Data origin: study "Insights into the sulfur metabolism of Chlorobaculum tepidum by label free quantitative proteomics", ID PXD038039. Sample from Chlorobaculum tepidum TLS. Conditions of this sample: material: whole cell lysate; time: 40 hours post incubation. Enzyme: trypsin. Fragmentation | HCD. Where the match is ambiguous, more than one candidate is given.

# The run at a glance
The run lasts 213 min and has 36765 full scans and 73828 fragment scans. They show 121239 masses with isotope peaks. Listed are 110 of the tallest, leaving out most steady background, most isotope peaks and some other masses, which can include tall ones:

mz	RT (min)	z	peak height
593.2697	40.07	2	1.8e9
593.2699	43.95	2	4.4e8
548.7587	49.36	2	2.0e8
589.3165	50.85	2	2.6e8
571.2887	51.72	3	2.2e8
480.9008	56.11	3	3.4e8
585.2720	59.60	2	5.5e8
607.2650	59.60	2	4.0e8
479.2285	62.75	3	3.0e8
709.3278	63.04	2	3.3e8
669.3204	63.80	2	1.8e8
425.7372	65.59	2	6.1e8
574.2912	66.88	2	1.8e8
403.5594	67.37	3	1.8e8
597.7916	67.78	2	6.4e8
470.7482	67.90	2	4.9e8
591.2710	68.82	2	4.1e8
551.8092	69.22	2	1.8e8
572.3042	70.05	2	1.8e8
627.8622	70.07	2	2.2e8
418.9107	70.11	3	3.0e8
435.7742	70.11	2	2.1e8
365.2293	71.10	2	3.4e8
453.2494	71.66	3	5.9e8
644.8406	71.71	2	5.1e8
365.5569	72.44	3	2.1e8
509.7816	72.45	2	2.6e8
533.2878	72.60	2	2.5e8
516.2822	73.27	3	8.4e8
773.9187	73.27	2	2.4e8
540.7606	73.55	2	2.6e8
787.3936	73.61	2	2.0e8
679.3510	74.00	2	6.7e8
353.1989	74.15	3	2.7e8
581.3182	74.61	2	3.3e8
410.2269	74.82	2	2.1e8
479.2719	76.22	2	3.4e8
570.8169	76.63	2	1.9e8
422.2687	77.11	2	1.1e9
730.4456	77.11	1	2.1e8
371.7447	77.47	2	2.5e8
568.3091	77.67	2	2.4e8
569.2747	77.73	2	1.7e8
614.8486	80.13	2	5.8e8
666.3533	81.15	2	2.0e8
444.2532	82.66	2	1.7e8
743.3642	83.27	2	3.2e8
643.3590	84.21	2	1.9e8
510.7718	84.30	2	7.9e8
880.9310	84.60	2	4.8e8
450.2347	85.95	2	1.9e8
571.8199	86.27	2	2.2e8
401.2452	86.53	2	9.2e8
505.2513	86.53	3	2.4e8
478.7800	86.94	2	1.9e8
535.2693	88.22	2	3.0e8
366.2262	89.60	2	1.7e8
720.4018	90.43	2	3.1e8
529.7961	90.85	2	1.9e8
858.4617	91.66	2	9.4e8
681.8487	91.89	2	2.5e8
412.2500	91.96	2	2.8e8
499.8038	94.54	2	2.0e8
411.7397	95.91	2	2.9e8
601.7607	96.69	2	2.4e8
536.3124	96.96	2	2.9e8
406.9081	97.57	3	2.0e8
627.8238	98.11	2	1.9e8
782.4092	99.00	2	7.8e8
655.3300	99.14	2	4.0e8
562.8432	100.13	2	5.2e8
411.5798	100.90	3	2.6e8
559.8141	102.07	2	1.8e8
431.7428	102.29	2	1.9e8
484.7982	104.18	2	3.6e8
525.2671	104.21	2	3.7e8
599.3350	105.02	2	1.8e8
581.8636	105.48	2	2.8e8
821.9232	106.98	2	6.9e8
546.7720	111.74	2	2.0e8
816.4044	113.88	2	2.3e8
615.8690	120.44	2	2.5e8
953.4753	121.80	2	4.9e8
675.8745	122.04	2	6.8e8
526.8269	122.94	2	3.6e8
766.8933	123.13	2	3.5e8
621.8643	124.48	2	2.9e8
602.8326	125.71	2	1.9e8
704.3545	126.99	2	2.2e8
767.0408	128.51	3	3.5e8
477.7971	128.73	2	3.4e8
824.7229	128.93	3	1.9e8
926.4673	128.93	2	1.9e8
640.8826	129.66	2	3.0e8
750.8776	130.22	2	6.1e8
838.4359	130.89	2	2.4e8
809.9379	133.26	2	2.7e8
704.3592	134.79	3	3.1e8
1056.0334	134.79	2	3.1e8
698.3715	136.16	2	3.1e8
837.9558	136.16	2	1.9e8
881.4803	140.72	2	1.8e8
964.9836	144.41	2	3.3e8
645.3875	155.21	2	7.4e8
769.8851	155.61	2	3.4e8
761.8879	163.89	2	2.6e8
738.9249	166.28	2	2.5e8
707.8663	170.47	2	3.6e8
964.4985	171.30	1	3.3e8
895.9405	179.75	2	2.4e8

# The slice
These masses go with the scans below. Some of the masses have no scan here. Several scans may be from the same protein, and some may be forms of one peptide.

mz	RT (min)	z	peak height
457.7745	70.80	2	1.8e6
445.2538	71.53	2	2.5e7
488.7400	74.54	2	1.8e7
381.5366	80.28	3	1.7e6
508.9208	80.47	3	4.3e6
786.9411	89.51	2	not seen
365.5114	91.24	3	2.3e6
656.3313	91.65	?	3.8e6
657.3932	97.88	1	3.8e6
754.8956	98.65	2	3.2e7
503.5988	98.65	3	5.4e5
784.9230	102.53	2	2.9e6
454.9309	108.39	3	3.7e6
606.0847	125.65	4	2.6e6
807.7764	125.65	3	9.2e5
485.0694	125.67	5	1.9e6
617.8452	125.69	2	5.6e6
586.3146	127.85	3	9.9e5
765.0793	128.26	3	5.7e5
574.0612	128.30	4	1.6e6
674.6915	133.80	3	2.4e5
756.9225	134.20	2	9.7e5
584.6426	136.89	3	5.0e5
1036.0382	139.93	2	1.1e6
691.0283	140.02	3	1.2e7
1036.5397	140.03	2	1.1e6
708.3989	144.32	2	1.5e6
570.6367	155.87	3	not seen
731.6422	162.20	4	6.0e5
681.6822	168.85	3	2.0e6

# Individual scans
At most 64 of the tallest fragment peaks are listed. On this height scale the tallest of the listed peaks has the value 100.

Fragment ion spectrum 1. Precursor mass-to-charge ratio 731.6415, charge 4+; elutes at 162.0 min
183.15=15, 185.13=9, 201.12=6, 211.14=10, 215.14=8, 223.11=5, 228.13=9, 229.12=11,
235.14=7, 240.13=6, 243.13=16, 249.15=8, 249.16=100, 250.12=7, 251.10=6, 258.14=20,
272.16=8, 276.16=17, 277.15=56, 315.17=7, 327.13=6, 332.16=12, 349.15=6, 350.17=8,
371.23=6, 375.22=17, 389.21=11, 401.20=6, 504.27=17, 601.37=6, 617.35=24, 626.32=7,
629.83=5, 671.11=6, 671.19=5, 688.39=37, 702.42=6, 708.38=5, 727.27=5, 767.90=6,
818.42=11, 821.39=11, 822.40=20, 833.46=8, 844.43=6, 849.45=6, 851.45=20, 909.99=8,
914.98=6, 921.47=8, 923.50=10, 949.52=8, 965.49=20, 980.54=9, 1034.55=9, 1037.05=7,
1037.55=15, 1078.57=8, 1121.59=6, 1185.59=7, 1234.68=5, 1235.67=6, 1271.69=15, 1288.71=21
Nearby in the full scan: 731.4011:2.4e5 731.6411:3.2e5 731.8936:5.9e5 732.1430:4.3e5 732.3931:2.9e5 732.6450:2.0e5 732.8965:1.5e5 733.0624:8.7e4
Potential peptides:
1) YLVSYVKNETSLHTPILNYALEVEK (confidence 0.99)
Source protein: Citrate lyase, subunit2 (CT1088, Q8KDG2)
Annotation:
- 249.16: a2
- 277.15: b2
- 688.39: y6
- 617.35: y5
- 1288.71: y11
- 965.49: y8
- 851.45: y7
- 258.14: y2-18
- 276.16: y2
- 504.27: y4
- 375.22: y3
- 243.13: LE internal
- 1037.55: b18^2+ 13C
- 183.15: PI-28 internal
- 1271.69: y11-17
- 332.16: VSY-18 internal
- 229.12: EV internal
- 818.42: b14^2+
- 923.50: b16^2+
- 211.14: PI internal
- 228.13: LN internal
- 185.13: AL internal
- 215.14: LE-28 internal
- 1078.57: y9
- 350.17: VSY internal
- 949.52: b8-18
- 1037.05: b18^2+
- 626.32: b5
- 767.90: b13^2+
- 914.98: b16-17^2+
- 201.12: SL internal
- 251.10: SY internal
- 349.15: NYA internal
- 223.11: SY-28 internal

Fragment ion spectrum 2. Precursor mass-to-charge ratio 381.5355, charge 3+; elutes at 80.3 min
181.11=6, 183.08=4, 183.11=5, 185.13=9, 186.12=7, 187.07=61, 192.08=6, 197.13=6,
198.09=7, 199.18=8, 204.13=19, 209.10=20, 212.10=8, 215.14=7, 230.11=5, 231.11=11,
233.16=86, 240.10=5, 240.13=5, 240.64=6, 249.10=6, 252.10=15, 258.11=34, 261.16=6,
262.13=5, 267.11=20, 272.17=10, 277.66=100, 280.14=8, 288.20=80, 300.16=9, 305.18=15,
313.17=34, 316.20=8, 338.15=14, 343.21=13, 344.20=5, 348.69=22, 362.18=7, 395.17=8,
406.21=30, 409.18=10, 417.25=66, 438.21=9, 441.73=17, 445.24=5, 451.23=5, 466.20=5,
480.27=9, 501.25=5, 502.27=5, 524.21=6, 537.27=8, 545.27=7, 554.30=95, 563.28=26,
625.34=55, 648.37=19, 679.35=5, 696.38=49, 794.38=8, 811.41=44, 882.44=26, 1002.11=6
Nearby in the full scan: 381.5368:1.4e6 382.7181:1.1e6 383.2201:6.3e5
Potential peptides:
1) FIADAAHELR (confidence 0.99)
Source protein: histidine kinase (CT0195, Q8KFX5)
Annotation:
- 277.66: y4^2+
- 554.30: y4
- 233.16: a2
- 288.20: y2
- 417.25: y3
- 187.07: AD internal
- 625.34: y5
- 696.38: y6
- 811.41: y7
- 258.11: ADA internal
- 313.17: y5^2+
- 406.21: y7^2+
- 882.44: y8
- 348.69: y6^2+
- 267.11: HE internal
- 209.10: AH internal
- 441.73: y8^2+
- 338.15: AHE internal
- 409.18: AAHE internal
- 185.13: IA internal
- 300.16: IAD internal
- 537.27: y4-17
- 794.38: y7-17
- 395.17: DAAH internal
- 280.14: AAH internal
- 249.10: HE-18 internal
- 181.11: AH-28 internal
- 261.16: b2
- 679.35: y6-17
- 451.23: AHEL internal

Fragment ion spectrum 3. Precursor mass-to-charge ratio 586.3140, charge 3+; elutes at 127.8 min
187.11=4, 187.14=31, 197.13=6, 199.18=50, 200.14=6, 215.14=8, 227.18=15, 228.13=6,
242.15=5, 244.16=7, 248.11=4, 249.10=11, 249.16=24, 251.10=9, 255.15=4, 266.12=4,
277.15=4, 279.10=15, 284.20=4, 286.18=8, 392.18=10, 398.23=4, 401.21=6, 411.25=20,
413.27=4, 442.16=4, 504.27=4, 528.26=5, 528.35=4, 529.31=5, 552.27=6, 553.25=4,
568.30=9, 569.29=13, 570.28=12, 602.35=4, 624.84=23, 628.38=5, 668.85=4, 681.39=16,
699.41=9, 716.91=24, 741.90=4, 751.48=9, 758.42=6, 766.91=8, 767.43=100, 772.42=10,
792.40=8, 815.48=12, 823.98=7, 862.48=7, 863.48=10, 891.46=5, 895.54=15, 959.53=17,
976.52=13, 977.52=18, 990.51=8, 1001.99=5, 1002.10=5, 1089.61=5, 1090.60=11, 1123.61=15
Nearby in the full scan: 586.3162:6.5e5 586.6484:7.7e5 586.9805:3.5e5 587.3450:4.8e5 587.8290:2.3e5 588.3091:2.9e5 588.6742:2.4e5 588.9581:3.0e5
Potential peptides:
1) LYDYLINYAVKPER (confidence 0.90)
Source protein: Citrate lyase, subunit2 (CT1088, Q8KDG2)
Annotation:
- 249.16: a2
- 976.52: y8
- 392.18: b3
- 699.41: y6
- 862.48: y7
- 401.21: y3
- 529.31: y4
- 1089.61: y9
- 628.38: y5
- 277.15: b2

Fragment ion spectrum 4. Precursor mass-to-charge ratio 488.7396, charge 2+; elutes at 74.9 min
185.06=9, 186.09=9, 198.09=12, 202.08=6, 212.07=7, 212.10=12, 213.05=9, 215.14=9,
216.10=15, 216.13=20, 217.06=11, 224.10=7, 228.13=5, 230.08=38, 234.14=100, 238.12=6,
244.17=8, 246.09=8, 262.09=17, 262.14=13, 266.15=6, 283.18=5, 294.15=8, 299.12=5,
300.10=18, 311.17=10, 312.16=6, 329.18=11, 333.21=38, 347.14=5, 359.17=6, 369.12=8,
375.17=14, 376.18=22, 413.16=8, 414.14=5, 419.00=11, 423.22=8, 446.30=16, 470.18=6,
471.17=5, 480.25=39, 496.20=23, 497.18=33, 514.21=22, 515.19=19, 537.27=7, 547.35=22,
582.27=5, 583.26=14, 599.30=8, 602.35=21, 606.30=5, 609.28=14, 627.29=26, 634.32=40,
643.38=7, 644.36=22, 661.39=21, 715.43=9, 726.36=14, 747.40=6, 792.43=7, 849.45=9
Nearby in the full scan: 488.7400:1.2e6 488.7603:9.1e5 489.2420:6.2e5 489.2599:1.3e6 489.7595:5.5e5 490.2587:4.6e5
Potential peptides:
1) DNLPNFEK (confidence 0.90)
Source protein: thioredoxin-dependent peroxiredoxin (bcp-1, Q8KEM5)
Annotation:
- 634.32: y5
- 230.08: b2
- 213.05: b2-17
- 423.22: y3
- 212.07: b2-18
- 537.27: y4
- 202.08: a2
- 747.40: y6
Likely co-fragmented peptide: M(ox)NLIINDK [z=2] - b2 262.09, y2 262.14, b3 375.17, y3 376.18, y5 602.35, y6 715.43

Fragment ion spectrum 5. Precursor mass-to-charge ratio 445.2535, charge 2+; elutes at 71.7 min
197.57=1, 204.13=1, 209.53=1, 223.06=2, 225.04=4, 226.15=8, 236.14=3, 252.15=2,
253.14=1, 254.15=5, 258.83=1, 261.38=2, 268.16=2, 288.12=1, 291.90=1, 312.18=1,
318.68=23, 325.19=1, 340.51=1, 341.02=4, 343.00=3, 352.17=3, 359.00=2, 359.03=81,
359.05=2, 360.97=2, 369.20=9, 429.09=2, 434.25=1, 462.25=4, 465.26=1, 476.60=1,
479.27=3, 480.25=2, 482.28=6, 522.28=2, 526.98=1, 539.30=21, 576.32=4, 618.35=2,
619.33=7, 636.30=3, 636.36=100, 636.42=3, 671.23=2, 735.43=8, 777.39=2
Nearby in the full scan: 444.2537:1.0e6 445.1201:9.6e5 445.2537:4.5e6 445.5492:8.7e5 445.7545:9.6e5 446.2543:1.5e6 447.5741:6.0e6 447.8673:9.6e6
Potential peptides:
1) GPVPGIGHR (confidence 0.99)
Source protein: Citrate lyase, subunit2 (CT1088, Q8KDG2)
Annotation:
- 636.36: y6
- 318.68: y6^2+
- 539.30: y5
- 369.20: y3
- 735.43: y7
- 226.15: a3
- 619.33: y6-17
- 482.28: y4
- 254.15: b3
- 462.25: PGIGH internal
- 352.17: y3-17
- 236.14: b3-18
- 268.16: PGI internal
- 522.28: y5-17
- 312.18: y2
- 465.26: y4-17
- 325.19: PGIG internal

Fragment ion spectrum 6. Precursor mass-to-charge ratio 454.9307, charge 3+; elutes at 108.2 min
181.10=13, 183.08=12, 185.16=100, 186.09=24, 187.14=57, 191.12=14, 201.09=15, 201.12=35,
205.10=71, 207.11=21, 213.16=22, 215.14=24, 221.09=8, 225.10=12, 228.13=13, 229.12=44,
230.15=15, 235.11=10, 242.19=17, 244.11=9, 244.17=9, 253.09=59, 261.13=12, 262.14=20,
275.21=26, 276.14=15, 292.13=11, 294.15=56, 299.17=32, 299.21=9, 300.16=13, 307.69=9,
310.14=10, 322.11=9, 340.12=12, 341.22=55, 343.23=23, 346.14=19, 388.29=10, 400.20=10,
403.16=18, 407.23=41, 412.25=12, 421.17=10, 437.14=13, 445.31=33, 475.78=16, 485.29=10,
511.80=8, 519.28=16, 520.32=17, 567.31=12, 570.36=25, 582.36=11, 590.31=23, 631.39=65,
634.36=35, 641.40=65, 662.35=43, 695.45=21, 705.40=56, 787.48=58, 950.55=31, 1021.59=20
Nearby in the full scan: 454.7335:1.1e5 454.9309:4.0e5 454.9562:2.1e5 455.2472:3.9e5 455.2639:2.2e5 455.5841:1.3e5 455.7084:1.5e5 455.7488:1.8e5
Potential peptides:
1) IVEAYGVWGLKK (confidence 0.99)
Source protein: thioredoxin-dependent peroxiredoxin (bcp-1, Q8KEM5)
Annotation:
- 185.16: a2
- 631.39: y5
- 787.48: y7
- 445.31: y4
- 950.55: y8
- 275.21: y2
- 213.16: b2
- 1021.59: y9
- 475.78: y8^2+
- 300.16: VEA internal
- 292.13: AYG internal
- 421.17: EAYG internal
- 485.29: WGLK internal
- 388.29: y3
- 400.20: GVWG internal
- 307.69: y5-17^2+
- 299.21: GLK internal
Likely co-fragmented peptide: GFANILM(ox)K [z=2] - b2 205.10, b3 276.14, y2 294.15, y3 407.23, y4 520.32, y5 634.36, y6 705.40

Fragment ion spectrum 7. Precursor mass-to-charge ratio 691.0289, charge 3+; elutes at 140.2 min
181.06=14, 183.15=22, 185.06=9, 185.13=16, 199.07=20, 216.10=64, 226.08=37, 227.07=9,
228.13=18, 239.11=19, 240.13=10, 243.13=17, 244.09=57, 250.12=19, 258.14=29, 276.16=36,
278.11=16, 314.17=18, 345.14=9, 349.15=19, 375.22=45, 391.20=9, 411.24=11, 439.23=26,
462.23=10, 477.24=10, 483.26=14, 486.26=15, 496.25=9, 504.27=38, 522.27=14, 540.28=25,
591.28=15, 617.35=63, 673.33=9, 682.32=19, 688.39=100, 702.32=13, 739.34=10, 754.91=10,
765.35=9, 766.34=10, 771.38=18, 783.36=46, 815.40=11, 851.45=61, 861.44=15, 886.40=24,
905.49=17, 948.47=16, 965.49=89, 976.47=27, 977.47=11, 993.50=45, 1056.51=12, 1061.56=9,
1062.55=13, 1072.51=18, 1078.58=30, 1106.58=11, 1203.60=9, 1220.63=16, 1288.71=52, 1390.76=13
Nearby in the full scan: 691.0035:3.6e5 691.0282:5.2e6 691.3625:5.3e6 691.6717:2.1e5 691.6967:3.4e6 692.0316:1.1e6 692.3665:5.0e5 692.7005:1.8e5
Compared with scan 1, the neutral mass is about 852.47 Da lighter. Shared peaks include that scan's y3, y4, y5, y6, y7, y8, y9 and y11.
Potential peptides:
1) NETSLHTPILNYALEVEK (confidence 0.99)
Source protein: Citrate lyase, subunit2 (CT1088, Q8KDG2)
Annotation:
- 688.39: y6
- 965.49: y8
- 216.10: a2
- 617.35: y5
- 851.45: y7
- 244.09: b2
- 1288.71: y11
- 783.36: b7
- 993.50: b9
- 375.22: y3
- 504.27: y4
- 226.08: b2-18
- 276.16: y2
- 1078.58: y9
- 258.14: y2-18
- 976.47: b9-17
- 439.23: TSLH internal
- 349.15: NYA internal
- 239.11: HT internal
- 682.32: b6
- 250.12: NY-28 internal
- 314.17: ALE internal
- 228.13: LN internal
- 905.49: y16-18^2+
- 243.13: LE internal
- 948.47: y8-17
- 278.11: NY internal
- 1220.63: b11
- 185.13: AL internal
- 486.26: y4-18
- 1106.58: b10
- 754.91: y13-18^2+
- 462.23: LNYA internal
- 766.34: b7-17
- 477.24: YALE internal
- 227.07: b2-17
- 1203.60: b11-17
- 1061.56: y9-17
- 391.20: LNY internal
- 345.14: b3
- 765.35: b7-18

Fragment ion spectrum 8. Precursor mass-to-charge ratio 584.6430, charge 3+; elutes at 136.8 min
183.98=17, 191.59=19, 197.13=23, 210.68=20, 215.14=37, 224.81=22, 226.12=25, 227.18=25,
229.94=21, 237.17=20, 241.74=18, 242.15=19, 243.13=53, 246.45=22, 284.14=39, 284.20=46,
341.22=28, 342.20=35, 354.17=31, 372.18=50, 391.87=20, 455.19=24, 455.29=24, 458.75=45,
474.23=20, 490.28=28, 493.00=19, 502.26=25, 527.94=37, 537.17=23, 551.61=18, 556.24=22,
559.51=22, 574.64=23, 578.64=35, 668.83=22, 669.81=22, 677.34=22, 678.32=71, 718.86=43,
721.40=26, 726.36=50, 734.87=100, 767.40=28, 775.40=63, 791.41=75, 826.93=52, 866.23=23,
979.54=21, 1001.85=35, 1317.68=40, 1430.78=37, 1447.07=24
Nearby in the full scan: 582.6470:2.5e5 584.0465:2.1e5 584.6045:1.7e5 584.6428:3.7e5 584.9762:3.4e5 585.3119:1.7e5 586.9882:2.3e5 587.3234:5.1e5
Potential peptides: not identified

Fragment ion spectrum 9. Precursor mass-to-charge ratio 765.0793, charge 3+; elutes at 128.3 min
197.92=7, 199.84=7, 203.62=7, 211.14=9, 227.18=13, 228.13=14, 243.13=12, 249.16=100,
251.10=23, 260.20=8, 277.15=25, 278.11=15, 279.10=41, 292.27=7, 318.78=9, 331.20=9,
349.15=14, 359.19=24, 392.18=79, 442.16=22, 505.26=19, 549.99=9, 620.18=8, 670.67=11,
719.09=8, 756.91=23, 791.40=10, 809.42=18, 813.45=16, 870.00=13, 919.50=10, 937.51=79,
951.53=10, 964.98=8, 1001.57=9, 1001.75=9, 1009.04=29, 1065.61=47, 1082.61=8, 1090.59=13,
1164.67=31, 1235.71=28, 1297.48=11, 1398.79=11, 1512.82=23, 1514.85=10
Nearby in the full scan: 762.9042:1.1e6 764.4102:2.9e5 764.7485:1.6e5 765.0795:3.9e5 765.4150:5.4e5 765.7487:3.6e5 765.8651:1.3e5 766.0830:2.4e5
Relative to scan 3, the neutral mass is about 536.30 Da heavier. Recurring here: that scan's b2 and b3. Shifted by that mass: scan 3's y3 to 937.51 (y8 here), y4 to 1065.61 (y9 here), y5 to 1164.67 (y10 here), y6 to 1235.71 (y11 here), y7 to 1398.79 (y12 here).
Potential peptides:
1) LYDYLINYAVKPERPVPDK (confidence 0.99)
Source protein: Citrate lyase, subunit2 (CT1088, Q8KDG2)
Annotation:
- 249.16: a2
- 937.51: y8
- 392.18: b3
- 1065.61: y9
- 279.10: YD internal
- 1164.67: y10
- 1009.04: y17^2+
- 1235.71: y11
- 277.15: b2
- 359.19: y3
- 251.10: YD-28 internal
- 1512.82: y13
- 756.91: y13^2+
- 442.16: YDY internal
- 505.26: DYLI internal
- 813.45: y14^2+
- 278.11: NY internal
- 228.13: IN internal
- 349.15: NYA internal
- 870.00: y15^2+
- 227.18: LI internal
- 1398.79: y12
- 919.50: y8-18
- 951.53: y16^2+

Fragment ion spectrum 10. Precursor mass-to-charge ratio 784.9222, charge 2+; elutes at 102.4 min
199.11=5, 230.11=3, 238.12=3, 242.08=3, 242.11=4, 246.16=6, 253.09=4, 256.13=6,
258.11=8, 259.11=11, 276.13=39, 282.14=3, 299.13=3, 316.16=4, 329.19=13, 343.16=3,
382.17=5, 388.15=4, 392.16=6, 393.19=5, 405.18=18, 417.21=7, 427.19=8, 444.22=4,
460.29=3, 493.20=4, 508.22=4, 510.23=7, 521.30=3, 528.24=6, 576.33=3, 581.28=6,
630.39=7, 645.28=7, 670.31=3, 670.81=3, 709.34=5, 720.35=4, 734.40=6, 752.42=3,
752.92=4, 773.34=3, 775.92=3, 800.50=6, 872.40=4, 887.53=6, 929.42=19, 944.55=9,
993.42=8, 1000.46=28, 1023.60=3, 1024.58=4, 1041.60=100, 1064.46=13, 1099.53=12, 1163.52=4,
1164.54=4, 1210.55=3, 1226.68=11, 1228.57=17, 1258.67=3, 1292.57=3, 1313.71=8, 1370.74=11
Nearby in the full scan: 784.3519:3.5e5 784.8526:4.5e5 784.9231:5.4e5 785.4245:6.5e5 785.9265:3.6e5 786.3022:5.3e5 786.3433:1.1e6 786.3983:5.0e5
Potential peptides:
1) TPGSGQPGSGLGLTIAR (confidence 0.99)
Source protein: histidine kinase (CT0195, Q8KFX5)
Annotation:
- 1041.60: y11
- 1370.74: y15
- 1226.68: y13
- 944.55: y10
- 427.19: PGSGQ internal
- 1313.71: y14
- 630.39: y6
- 510.23: b6-18
- 734.40: y16^2+
- 256.13: b3
- 246.16: y2
- 800.50: y8
- 887.53: y9
- 528.24: b6
- 199.11: b2
- 382.17: b5-18
- 242.11: PGS internal
- 1024.58: y11-17
- 343.16: b4
- 460.29: y4
- 299.13: PGSG internal
- 521.30: y11^2+
- 576.33: y12-18^2+
- 775.92: p-18^2+
- 238.12: b3-18
- 1023.60: y11-18

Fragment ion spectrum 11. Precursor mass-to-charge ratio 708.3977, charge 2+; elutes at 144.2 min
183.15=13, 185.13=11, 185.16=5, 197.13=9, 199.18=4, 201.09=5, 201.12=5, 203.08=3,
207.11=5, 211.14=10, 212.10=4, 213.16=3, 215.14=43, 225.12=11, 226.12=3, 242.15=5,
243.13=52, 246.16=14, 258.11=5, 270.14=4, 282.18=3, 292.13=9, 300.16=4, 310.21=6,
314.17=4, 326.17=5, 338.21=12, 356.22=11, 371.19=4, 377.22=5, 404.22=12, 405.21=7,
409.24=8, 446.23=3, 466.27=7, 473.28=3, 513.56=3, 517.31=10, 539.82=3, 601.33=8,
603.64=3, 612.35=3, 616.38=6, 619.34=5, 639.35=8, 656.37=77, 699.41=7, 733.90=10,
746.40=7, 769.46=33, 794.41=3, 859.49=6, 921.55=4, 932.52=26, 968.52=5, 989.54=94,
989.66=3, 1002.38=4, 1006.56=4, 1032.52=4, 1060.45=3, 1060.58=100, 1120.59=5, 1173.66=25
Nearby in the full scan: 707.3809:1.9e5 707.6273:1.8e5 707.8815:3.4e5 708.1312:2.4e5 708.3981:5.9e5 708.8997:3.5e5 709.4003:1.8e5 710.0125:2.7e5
Potential peptides:
1) ELIAGYLPLAEAR (confidence 0.99)
Source protein: histidine kinase (CT0195, Q8KFX5)
Annotation:
- 1060.58: y10
- 989.54: y9
- 656.37: y6
- 243.13: b2
- 215.14: a2
- 769.46: y7
- 932.52: y8
- 1173.66: y11
- 246.16: y2
- 183.15: LP-28 internal
- 338.21: b3-18
- 225.12: b2-18
- 356.22: b3
- 185.13: IA internal
- 211.14: LP internal
- 292.13: AGY internal
- 409.24: b4-18
- 639.35: y6-17
- 466.27: b5-18
- 405.21: IAGY internal
- 201.09: AE internal
- 242.15: IAG internal
- 314.17: LAE internal
- 282.18: PLA internal
- 446.23: y4

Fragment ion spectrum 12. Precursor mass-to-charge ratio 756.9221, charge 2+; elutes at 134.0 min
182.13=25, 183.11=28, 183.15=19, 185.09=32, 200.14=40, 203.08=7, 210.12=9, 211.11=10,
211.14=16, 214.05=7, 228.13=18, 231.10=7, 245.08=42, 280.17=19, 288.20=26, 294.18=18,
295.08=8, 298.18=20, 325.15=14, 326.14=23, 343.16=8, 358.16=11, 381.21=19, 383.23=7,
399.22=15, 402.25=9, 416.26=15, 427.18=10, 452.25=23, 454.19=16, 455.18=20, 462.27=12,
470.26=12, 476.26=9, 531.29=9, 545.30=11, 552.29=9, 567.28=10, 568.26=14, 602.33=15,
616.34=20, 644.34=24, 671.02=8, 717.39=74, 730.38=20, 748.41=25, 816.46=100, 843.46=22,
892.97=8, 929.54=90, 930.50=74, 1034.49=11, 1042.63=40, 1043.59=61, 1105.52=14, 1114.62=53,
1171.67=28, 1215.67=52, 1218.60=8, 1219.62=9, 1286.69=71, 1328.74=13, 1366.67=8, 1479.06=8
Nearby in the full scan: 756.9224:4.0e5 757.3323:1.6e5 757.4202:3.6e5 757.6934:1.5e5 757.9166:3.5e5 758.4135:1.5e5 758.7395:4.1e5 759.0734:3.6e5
Potential peptides:
1) SPLTALSLQAENLR (confidence 0.99)
Source protein: histidine kinase (CT0195, Q8KFX5)
Annotation:
- 930.50: y8
- 1043.59: y9
- 1114.62: y10
- 1215.67: y11
- 185.09: b2
- 288.20: y2
- 748.41: p-17^2+
- 452.25: b5-18
- 843.46: y7
- 730.38: y6
- 298.18: b3
- 381.21: b4-18
- 280.17: b3-18
- 399.22: b4
- 602.33: y5
- 1328.74: y12
- 470.26: b5
- 402.25: y3
- 531.29: y4
- 383.23: PLTA internal
Likely co-fragmented peptide: QVDELLVTAEQLR [z=2] - b2 228.13, b3 343.16, y3 416.26, y4 545.30, y5 616.34, y6 717.39, y7 816.46, y8 929.54, y9 1042.63, y10 1171.67, y11 1286.69

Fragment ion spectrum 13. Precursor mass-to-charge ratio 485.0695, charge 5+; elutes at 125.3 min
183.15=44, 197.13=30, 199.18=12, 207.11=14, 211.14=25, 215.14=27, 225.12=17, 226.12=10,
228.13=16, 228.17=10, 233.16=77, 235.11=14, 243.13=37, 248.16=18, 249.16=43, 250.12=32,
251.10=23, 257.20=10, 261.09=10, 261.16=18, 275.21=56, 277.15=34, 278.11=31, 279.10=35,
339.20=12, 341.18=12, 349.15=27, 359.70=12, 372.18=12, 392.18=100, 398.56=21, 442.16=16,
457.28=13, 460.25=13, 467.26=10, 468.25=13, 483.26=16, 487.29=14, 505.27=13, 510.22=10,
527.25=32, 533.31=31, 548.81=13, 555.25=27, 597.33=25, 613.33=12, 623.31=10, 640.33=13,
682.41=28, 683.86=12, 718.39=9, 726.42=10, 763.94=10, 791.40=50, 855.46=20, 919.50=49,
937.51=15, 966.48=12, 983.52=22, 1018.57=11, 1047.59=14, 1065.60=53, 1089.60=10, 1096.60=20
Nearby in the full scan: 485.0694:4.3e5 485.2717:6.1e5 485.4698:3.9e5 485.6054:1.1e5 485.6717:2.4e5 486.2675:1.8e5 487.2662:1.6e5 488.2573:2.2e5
Relative to scan 9, this peptide measures about 128.10 Da heavier. The peaks in common include scan 9's b2 and b3. Moved by the same mass: scan 9's y3 to 487.29 (y4 here), y8 to 1065.60 (y9 here).
Potential peptides:
1) LYDYLINYAVKPERPVPDKK (confidence 0.90)
Source protein: Citrate lyase, subunit2 (CT1088, Q8KDG2)
Annotation:
- 392.18: b3
- 275.21: y2
- 1065.60: y9
- 249.16: a2
- 277.15: b2
- 527.25: a4
- 533.31: y9^2+
- 682.41: y12^2+
- 555.25: b4
- 349.15: NYA internal
- 442.16: YDY internal
- 487.29: y4
- 1047.59: y9-18
- 505.27: DYLI internal
- 341.18: PDK internal
- 257.20: y2-18
- 763.94: y13^2+
- 718.39: b12-18^2+
Likely co-fragmented peptide: FLPLQEIHVETK [z=3] - y2 248.16, b2 261.16, y5 613.33, y6 726.42, y7 855.46, y8 983.52, y9 1096.60

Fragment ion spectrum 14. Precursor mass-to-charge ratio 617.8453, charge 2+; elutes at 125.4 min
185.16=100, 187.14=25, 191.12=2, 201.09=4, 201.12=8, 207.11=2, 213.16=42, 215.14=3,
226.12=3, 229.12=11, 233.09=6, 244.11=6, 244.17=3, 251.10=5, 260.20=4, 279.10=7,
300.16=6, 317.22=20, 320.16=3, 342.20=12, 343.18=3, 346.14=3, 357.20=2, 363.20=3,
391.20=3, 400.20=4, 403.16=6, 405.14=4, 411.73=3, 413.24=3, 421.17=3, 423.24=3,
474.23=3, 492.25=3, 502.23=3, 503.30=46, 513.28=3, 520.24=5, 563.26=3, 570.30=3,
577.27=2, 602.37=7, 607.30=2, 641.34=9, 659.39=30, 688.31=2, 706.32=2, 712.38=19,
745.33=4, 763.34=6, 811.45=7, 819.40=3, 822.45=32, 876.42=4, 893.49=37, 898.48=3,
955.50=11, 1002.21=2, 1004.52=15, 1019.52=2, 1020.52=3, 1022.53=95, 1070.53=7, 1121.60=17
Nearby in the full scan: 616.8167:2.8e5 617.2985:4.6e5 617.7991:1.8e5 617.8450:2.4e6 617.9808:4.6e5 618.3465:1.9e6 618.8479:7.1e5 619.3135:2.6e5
Compared with scan 6, the neutral mass is about 128.09 Da lighter. Recurring here: that scan's b2. Shifted by that mass: scan 6's y3 to 260.20 (y2 here), y4 to 317.22 (y3 here), y5 to 503.30 (y4 here), y7 to 659.39 (y6 here), y8 to 822.45 (y7 here).
Potential peptides:
1) IVEAYGVWGLK (confidence 0.99)
Source protein: thioredoxin-dependent peroxiredoxin (bcp-1, Q8KEM5)
Annotation:
- 185.16: a2
- 1022.53: y9
- 503.30: y4
- 213.16: b2
- 893.49: y8
- 822.45: y7
- 659.39: y6
- 317.22: y3
- 1121.60: y10
- 1004.52: y9-18
- 342.20: b3
- 229.12: VE internal
- 201.12: VE-28 internal
- 602.37: y5
- 300.16: VEA internal
- 244.11: WG internal
- 260.20: y2
- 400.20: GVWG internal
- 201.09: EA internal
- 391.20: AYGV internal
- 343.18: GVW internal
- 320.16: YGV internal
- 421.17: EAYG internal
- 413.24: b4
- 411.73: y7^2+

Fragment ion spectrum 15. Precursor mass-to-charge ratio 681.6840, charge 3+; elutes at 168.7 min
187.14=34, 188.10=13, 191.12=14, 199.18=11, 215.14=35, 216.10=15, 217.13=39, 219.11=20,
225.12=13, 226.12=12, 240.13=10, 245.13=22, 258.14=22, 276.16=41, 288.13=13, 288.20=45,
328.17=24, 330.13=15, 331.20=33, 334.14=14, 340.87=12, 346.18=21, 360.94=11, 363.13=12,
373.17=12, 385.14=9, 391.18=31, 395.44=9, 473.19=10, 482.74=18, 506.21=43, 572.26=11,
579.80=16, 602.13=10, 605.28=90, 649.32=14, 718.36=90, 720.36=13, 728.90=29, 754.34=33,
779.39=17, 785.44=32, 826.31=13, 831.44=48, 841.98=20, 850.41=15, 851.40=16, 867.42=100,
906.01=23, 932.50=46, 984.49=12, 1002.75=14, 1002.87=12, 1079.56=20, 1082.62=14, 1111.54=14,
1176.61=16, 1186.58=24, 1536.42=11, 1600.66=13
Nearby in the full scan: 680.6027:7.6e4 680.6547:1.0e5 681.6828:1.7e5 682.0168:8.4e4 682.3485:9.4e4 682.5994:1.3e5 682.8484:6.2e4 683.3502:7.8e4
Potential peptides:
1) FADKYELPFTLLVDDEK (confidence 0.99)
Source protein: thioredoxin-dependent peroxiredoxin (bcp-1, Q8KEM5)
Annotation:
- 867.42: b7
- 605.28: y5
- 718.36: y6
- 831.44: y7
- 932.50: y8
- 506.21: y4
- 276.16: y2
- 217.13: PF-28 internal
- 215.14: TL internal
- 187.14: TL-28 internal
- 754.34: b6
- 391.18: y3
- 328.17: PFT-18 internal
- 258.14: y2-18
- 245.13: PF internal
- 346.18: PFT internal
- 1079.56: y9
- 219.11: b2
- 482.74: b8^2+
- 1176.61: y10
- 579.80: y10-18^2+
- 330.13: VDD internal
- 334.14: b3
- 191.12: a2
- 1111.54: b9
- 373.17: y3-18

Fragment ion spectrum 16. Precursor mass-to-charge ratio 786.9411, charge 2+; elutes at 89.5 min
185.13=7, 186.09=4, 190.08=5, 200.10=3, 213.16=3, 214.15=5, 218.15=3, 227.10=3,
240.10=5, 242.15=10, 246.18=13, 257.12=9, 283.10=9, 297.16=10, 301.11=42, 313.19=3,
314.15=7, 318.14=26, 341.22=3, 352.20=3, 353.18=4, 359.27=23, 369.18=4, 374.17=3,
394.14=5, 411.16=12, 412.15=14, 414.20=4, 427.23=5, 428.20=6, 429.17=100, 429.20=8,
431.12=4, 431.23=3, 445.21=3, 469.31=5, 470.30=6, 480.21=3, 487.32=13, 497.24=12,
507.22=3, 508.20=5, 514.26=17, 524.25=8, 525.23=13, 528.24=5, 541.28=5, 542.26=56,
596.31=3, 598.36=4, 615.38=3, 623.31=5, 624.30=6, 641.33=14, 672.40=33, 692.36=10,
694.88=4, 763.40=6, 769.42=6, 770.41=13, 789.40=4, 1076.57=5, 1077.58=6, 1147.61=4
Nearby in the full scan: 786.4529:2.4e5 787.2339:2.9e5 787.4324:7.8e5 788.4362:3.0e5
Potential peptides:
1) ALLQAGQKAPEFTAK (confidence 0.90)
Source protein: thioredoxin-dependent peroxiredoxin (bcp-1, Q8KEM5)
Annotation:
- 692.36: y6
- 185.13: b2
- 763.40: y7
- 1077.58: y10 13C
- 1076.57: y10
- 1147.61: y11
- 694.88: y13^2+
- 218.15: y2

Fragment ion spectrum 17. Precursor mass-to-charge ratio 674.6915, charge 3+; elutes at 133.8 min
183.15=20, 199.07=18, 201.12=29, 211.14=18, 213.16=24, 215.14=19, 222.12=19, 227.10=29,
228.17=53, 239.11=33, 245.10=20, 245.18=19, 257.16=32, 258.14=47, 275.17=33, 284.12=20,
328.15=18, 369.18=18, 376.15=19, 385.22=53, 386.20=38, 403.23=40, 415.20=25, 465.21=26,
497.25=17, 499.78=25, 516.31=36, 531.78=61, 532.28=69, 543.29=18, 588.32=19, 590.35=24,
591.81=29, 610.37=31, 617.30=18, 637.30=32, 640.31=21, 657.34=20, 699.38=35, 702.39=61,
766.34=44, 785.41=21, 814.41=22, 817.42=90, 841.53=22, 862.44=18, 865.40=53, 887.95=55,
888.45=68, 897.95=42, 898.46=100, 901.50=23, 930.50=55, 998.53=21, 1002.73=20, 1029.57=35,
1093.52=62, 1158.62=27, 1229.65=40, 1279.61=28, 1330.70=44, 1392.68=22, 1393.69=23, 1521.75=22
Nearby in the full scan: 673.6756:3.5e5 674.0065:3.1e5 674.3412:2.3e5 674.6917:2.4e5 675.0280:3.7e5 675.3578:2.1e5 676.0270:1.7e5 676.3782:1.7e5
Potential peptides:
1) VKPETHTAEVLDWLQQK (confidence 0.99)
Source protein: thioredoxin-dependent peroxiredoxin (bcp-1, Q8KEM5)
Annotation:
- 817.42: y6
- 702.39: y5
- 930.50: y7
- 228.17: b2
- 385.22: y3-18
- 258.14: y2-17
- 1330.70: y11
- 897.95: y15^2+
- 1229.65: y10
- 403.23: y3
- 386.20: y3-17
- 516.31: y4
- 1029.57: y8
- 275.17: y2
- 257.16: y2-18
- 637.30: PETHTA internal
- 1158.62: y9
- 465.21: PETH internal
- 415.20: LDW internal
- 657.34: y11-17^2+
- 211.14: b2-17
- 328.15: PET internal
- 497.25: b9^2+

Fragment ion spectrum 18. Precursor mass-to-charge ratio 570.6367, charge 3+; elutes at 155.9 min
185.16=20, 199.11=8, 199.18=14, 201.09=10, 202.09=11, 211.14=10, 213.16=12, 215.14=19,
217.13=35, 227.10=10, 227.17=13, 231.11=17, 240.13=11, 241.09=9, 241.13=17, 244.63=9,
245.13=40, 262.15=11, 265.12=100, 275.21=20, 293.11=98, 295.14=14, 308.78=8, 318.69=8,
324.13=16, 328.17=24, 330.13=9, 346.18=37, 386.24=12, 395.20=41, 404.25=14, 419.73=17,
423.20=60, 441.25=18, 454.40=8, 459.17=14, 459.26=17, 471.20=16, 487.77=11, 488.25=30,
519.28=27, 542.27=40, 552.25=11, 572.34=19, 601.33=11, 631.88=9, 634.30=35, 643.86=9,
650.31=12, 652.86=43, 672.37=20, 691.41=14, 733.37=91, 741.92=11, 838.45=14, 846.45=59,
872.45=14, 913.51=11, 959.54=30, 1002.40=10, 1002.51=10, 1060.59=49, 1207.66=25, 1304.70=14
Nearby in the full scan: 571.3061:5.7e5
Potential peptides:
1) YELPFTLLVDDEKK (confidence 0.99)
Source protein: thioredoxin-dependent peroxiredoxin (bcp-1, Q8KEM5)
Annotation:
- 265.12: a2
- 293.11: b2
- 733.37: y6
- 846.45: y7
- 1060.59: y9
- 652.86: y11^2+
- 245.13: PF internal
- 346.18: PFT internal
- 217.13: PF-28 internal
- 634.30: y5
- 959.54: y8
- 519.28: y4
- 1207.66: y10
- 328.17: PFT-18 internal
- 275.21: y2
- 185.16: LV-28 internal
- 572.34: PFTLL internal
- 215.14: TL internal
- 459.26: LPFT internal
- 199.18: LL-28 internal
- 404.25: y3
- 459.17: VDDE internal
- 1304.70: y11
- 227.17: LL internal
- 213.16: LV internal
- 386.24: y3-18
- 650.31: b5
- 211.14: LP internal
- 643.86: y11-18^2+
- 330.13: VDD internal

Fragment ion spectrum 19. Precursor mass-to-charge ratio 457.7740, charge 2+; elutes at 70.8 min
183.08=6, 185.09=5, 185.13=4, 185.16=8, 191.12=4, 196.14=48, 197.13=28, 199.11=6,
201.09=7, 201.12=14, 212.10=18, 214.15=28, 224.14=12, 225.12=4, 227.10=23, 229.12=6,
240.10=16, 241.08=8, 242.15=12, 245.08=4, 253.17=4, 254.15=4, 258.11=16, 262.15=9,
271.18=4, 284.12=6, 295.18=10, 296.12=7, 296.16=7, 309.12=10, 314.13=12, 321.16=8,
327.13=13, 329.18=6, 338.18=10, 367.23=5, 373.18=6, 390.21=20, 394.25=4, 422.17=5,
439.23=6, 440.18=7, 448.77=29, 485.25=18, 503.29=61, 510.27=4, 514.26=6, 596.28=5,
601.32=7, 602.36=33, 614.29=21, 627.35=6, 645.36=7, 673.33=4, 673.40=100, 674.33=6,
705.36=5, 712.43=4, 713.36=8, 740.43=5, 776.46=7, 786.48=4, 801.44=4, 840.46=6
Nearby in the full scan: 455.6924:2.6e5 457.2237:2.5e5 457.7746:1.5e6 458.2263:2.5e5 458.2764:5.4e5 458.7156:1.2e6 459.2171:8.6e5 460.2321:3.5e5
Potential peptides:
1) QIAVLQSR (confidence 0.99)
Source protein: histidine kinase (CT0195, Q8KFX5)
Annotation:
- 673.40: y6
- 503.29: y4
- 602.36: y5
- 448.77: p-18^2+
- 214.15: a2
- 390.21: y3
- 242.15: b2
- 224.14: b2-18
- 295.18: b3-18
- 262.15: y2
- 296.16: b3-17
- 329.18: LQS internal
- 373.18: y3-17
- 740.43: b7
- 712.43: a7
- 394.25: b4-18
- 786.48: y7
- 225.12: b2-17
- 185.13: IA internal

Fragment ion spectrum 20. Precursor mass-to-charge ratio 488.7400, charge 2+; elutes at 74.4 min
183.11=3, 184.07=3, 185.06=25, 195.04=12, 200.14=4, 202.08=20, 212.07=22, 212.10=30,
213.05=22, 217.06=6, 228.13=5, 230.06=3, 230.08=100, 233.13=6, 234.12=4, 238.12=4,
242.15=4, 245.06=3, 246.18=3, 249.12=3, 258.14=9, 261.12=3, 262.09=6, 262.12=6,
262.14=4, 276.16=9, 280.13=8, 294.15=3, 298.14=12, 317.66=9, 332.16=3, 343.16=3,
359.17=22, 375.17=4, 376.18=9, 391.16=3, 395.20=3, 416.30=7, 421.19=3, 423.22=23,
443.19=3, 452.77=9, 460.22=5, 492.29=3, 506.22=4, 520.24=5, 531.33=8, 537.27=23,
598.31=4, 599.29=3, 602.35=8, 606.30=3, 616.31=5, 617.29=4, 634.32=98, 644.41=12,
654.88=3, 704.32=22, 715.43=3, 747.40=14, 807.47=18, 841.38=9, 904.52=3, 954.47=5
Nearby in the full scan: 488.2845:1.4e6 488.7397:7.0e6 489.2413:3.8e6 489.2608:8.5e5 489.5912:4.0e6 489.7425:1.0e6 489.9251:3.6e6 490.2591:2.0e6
Same precursor as scan 4. The peaks in common include that scan's b2, y3, y4, y5 and y6.
Potential peptides:
1) DNLPNFEK (confidence 0.99)
Source protein: thioredoxin-dependent peroxiredoxin (bcp-1, Q8KEM5)
Annotation:
- 230.08: b2
- 634.32: y5
- 212.10: PN internal
- 423.22: y3
- 537.27: y4
- 212.07: b2-18
- 213.05: b2-17
- 359.17: PNF internal
- 202.08: a2
- 747.40: y6
- 258.14: y2-18
- 276.16: y2
- 317.66: y5^2+
- 262.12: NF internal
- 616.31: y5-18
- 520.24: y4-17
- 228.13: NL internal
- 617.29: y5-17
- 200.14: NL-28 internal
- 234.12: NF-28 internal
- 343.16: b3
- 391.16: NFE internal
Likely co-fragmented peptide: M(ox)NLIINDK [z=2] - b2 262.09, y2 262.14, b3 375.17, y3 376.18, y5 602.35, y6 715.43

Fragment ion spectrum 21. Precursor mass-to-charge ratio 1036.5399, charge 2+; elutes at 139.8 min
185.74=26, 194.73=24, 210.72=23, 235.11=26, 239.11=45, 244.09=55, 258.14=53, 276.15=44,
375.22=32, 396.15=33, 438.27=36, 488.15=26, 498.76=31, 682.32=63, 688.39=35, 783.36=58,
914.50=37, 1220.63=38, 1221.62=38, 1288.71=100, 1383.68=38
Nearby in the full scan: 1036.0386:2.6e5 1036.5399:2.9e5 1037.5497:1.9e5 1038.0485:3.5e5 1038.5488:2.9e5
Potential peptides:
1) NETSLHTPILNYALEVEK isolated at M+1 (confidence 0.90)
Source protein: Citrate lyase, subunit2 (CT1088, Q8KDG2)
Annotation:
- 1288.71: y11
- 682.32: b6
- 783.36: b7
- 244.09: b2
- 258.14: y2-18
- 239.11: HT internal
- 276.15: y2
- 1383.68: b12
- 1220.63: b11
- 914.50: y16^2+
- 438.27: PILN internal
- 688.39: y6
- 375.22: y3
- 235.11: YA internal

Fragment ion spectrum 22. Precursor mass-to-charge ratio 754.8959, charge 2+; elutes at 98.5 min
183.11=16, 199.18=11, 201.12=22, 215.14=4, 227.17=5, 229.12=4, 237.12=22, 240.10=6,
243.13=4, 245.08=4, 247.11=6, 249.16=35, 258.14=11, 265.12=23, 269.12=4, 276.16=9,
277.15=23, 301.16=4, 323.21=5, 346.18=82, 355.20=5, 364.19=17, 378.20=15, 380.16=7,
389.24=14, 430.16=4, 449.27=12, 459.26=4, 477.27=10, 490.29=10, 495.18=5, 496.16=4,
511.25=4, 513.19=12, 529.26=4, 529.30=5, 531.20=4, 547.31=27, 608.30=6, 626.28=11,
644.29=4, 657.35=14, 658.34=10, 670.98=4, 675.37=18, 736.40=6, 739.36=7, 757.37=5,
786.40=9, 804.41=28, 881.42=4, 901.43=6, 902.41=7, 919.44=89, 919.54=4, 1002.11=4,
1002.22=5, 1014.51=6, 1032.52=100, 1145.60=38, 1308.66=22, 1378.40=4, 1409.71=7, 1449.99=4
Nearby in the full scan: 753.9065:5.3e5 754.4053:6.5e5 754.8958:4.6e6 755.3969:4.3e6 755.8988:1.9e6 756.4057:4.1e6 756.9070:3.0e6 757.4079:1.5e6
Potential peptides:
1) VTYLIDEQGTIEK (confidence 0.99)
Source protein: thioredoxin-dependent peroxiredoxin (bcp-1, Q8KEM5)
Annotation:
- 1032.52: y9
- 919.44: y8
- 346.18: b3-18
- 1145.60: y10
- 249.16: YL-28 internal
- 804.41: y7
- 547.31: y5
- 265.12: TY internal
- 277.15: YL internal
- 1308.66: y11
- 201.12: b2
- 237.12: TY-28 internal
- 675.37: y6
- 364.19: b3
- 183.11: b2-18
- 378.20: TYL internal
- 657.35: y6-18
- 389.24: y3
- 449.27: a4
- 199.18: LI-28 internal
- 258.14: y2-18
- 477.27: b4
- 658.34: y6-17
- 490.29: y4
- 276.16: y2
- 786.40: y7-18
- 1409.71: y12
- 902.41: y8-17
- 901.43: y8-18
- 247.11: TY-18 internal
- 1014.51: y9-18
- 227.17: LI internal
- 529.30: y5-18
- 459.26: b4-18
- 430.16: DEQG internal
- 245.08: DE internal
- 215.14: TI internal
- 229.12: ID internal
- 243.13: IE internal

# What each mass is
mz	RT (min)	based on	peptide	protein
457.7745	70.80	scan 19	QIAVLQSR	histidine kinase (Q8KFX5)
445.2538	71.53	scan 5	GPVPGIGHR	Citrate lyase, subunit2 (Q8KDG2)
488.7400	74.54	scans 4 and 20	DNLPNFEK	bcp-1
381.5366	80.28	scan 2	FIADAAHELR	histidine kinase (Q8KFX5)
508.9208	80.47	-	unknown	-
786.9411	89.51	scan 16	ALLQAGQKAPEFTAK	bcp-1
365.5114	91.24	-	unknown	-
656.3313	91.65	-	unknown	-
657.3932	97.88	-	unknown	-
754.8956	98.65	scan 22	VTYLIDEQGTIEK	bcp-1
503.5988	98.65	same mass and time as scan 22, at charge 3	VTYLIDEQGTIEK	bcp-1
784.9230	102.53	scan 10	TPGSGQPGSGLGLTIAR	histidine kinase (Q8KFX5)
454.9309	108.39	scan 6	IVEAYGVWGLKK	bcp-1
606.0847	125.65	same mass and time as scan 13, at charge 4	LYDYLINYAVKPERPVPDKK	Citrate lyase, subunit2 (Q8KDG2)
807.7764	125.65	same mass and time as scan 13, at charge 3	LYDYLINYAVKPERPVPDKK	Citrate lyase, subunit2 (Q8KDG2)
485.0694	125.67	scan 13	LYDYLINYAVKPERPVPDKK	Citrate lyase, subunit2 (Q8KDG2)
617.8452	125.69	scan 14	IVEAYGVWGLK	bcp-1
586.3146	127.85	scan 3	LYDYLINYAVKPER	Citrate lyase, subunit2 (Q8KDG2)
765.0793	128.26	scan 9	LYDYLINYAVKPERPVPDK	Citrate lyase, subunit2 (Q8KDG2)
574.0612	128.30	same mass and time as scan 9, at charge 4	LYDYLINYAVKPERPVPDK	Citrate lyase, subunit2 (Q8KDG2)
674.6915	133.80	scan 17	VKPETHTAEVLDWLQQK	bcp-1
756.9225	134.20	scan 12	SPLTALSLQAENLR	histidine kinase (Q8KFX5)
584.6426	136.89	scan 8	unknown	-
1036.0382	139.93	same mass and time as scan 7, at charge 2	NETSLHTPILNYALEVEK	Citrate lyase, subunit2 (Q8KDG2)
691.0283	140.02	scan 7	NETSLHTPILNYALEVEK	Citrate lyase, subunit2 (Q8KDG2)
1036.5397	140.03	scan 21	NETSLHTPILNYALEVEK isolated at M+1	Citrate lyase, subunit2 (Q8KDG2)
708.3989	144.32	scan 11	ELIAGYLPLAEAR	histidine kinase (Q8KFX5)
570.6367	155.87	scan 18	YELPFTLLVDDEKK	bcp-1
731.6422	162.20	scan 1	YLVSYVKNETSLHTPILNYALEVEK	Citrate lyase, subunit2 (Q8KDG2)
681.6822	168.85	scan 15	FADKYELPFTLLVDDEK	bcp-1

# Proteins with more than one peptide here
- Scans 1, 3, 5, 7, 9, 13 and 21: 6 peptides of Citrate lyase, subunit2 (CT1088, Q8KDG2). These scans cover residues 486-494, 507-531 and 591-610 of its 610 residues.
- Scans 2, 10, 11, 12 and 19: 5 peptides of histidine kinase (CT0195, Q8KFX5). These scans cover residues 53-60, 228-251, 304-316 and 395-411 of its 444 residues.
- Scans 4, 6, 14, 15, 16, 17, 18, 20 and 22: 8 peptides of thioredoxin-dependent peroxiredoxin (bcp-1, Q8KEM5). These scans cover residues 2-16, 55-62, 81-110, 122-134 and 139-155 of its 156 residues.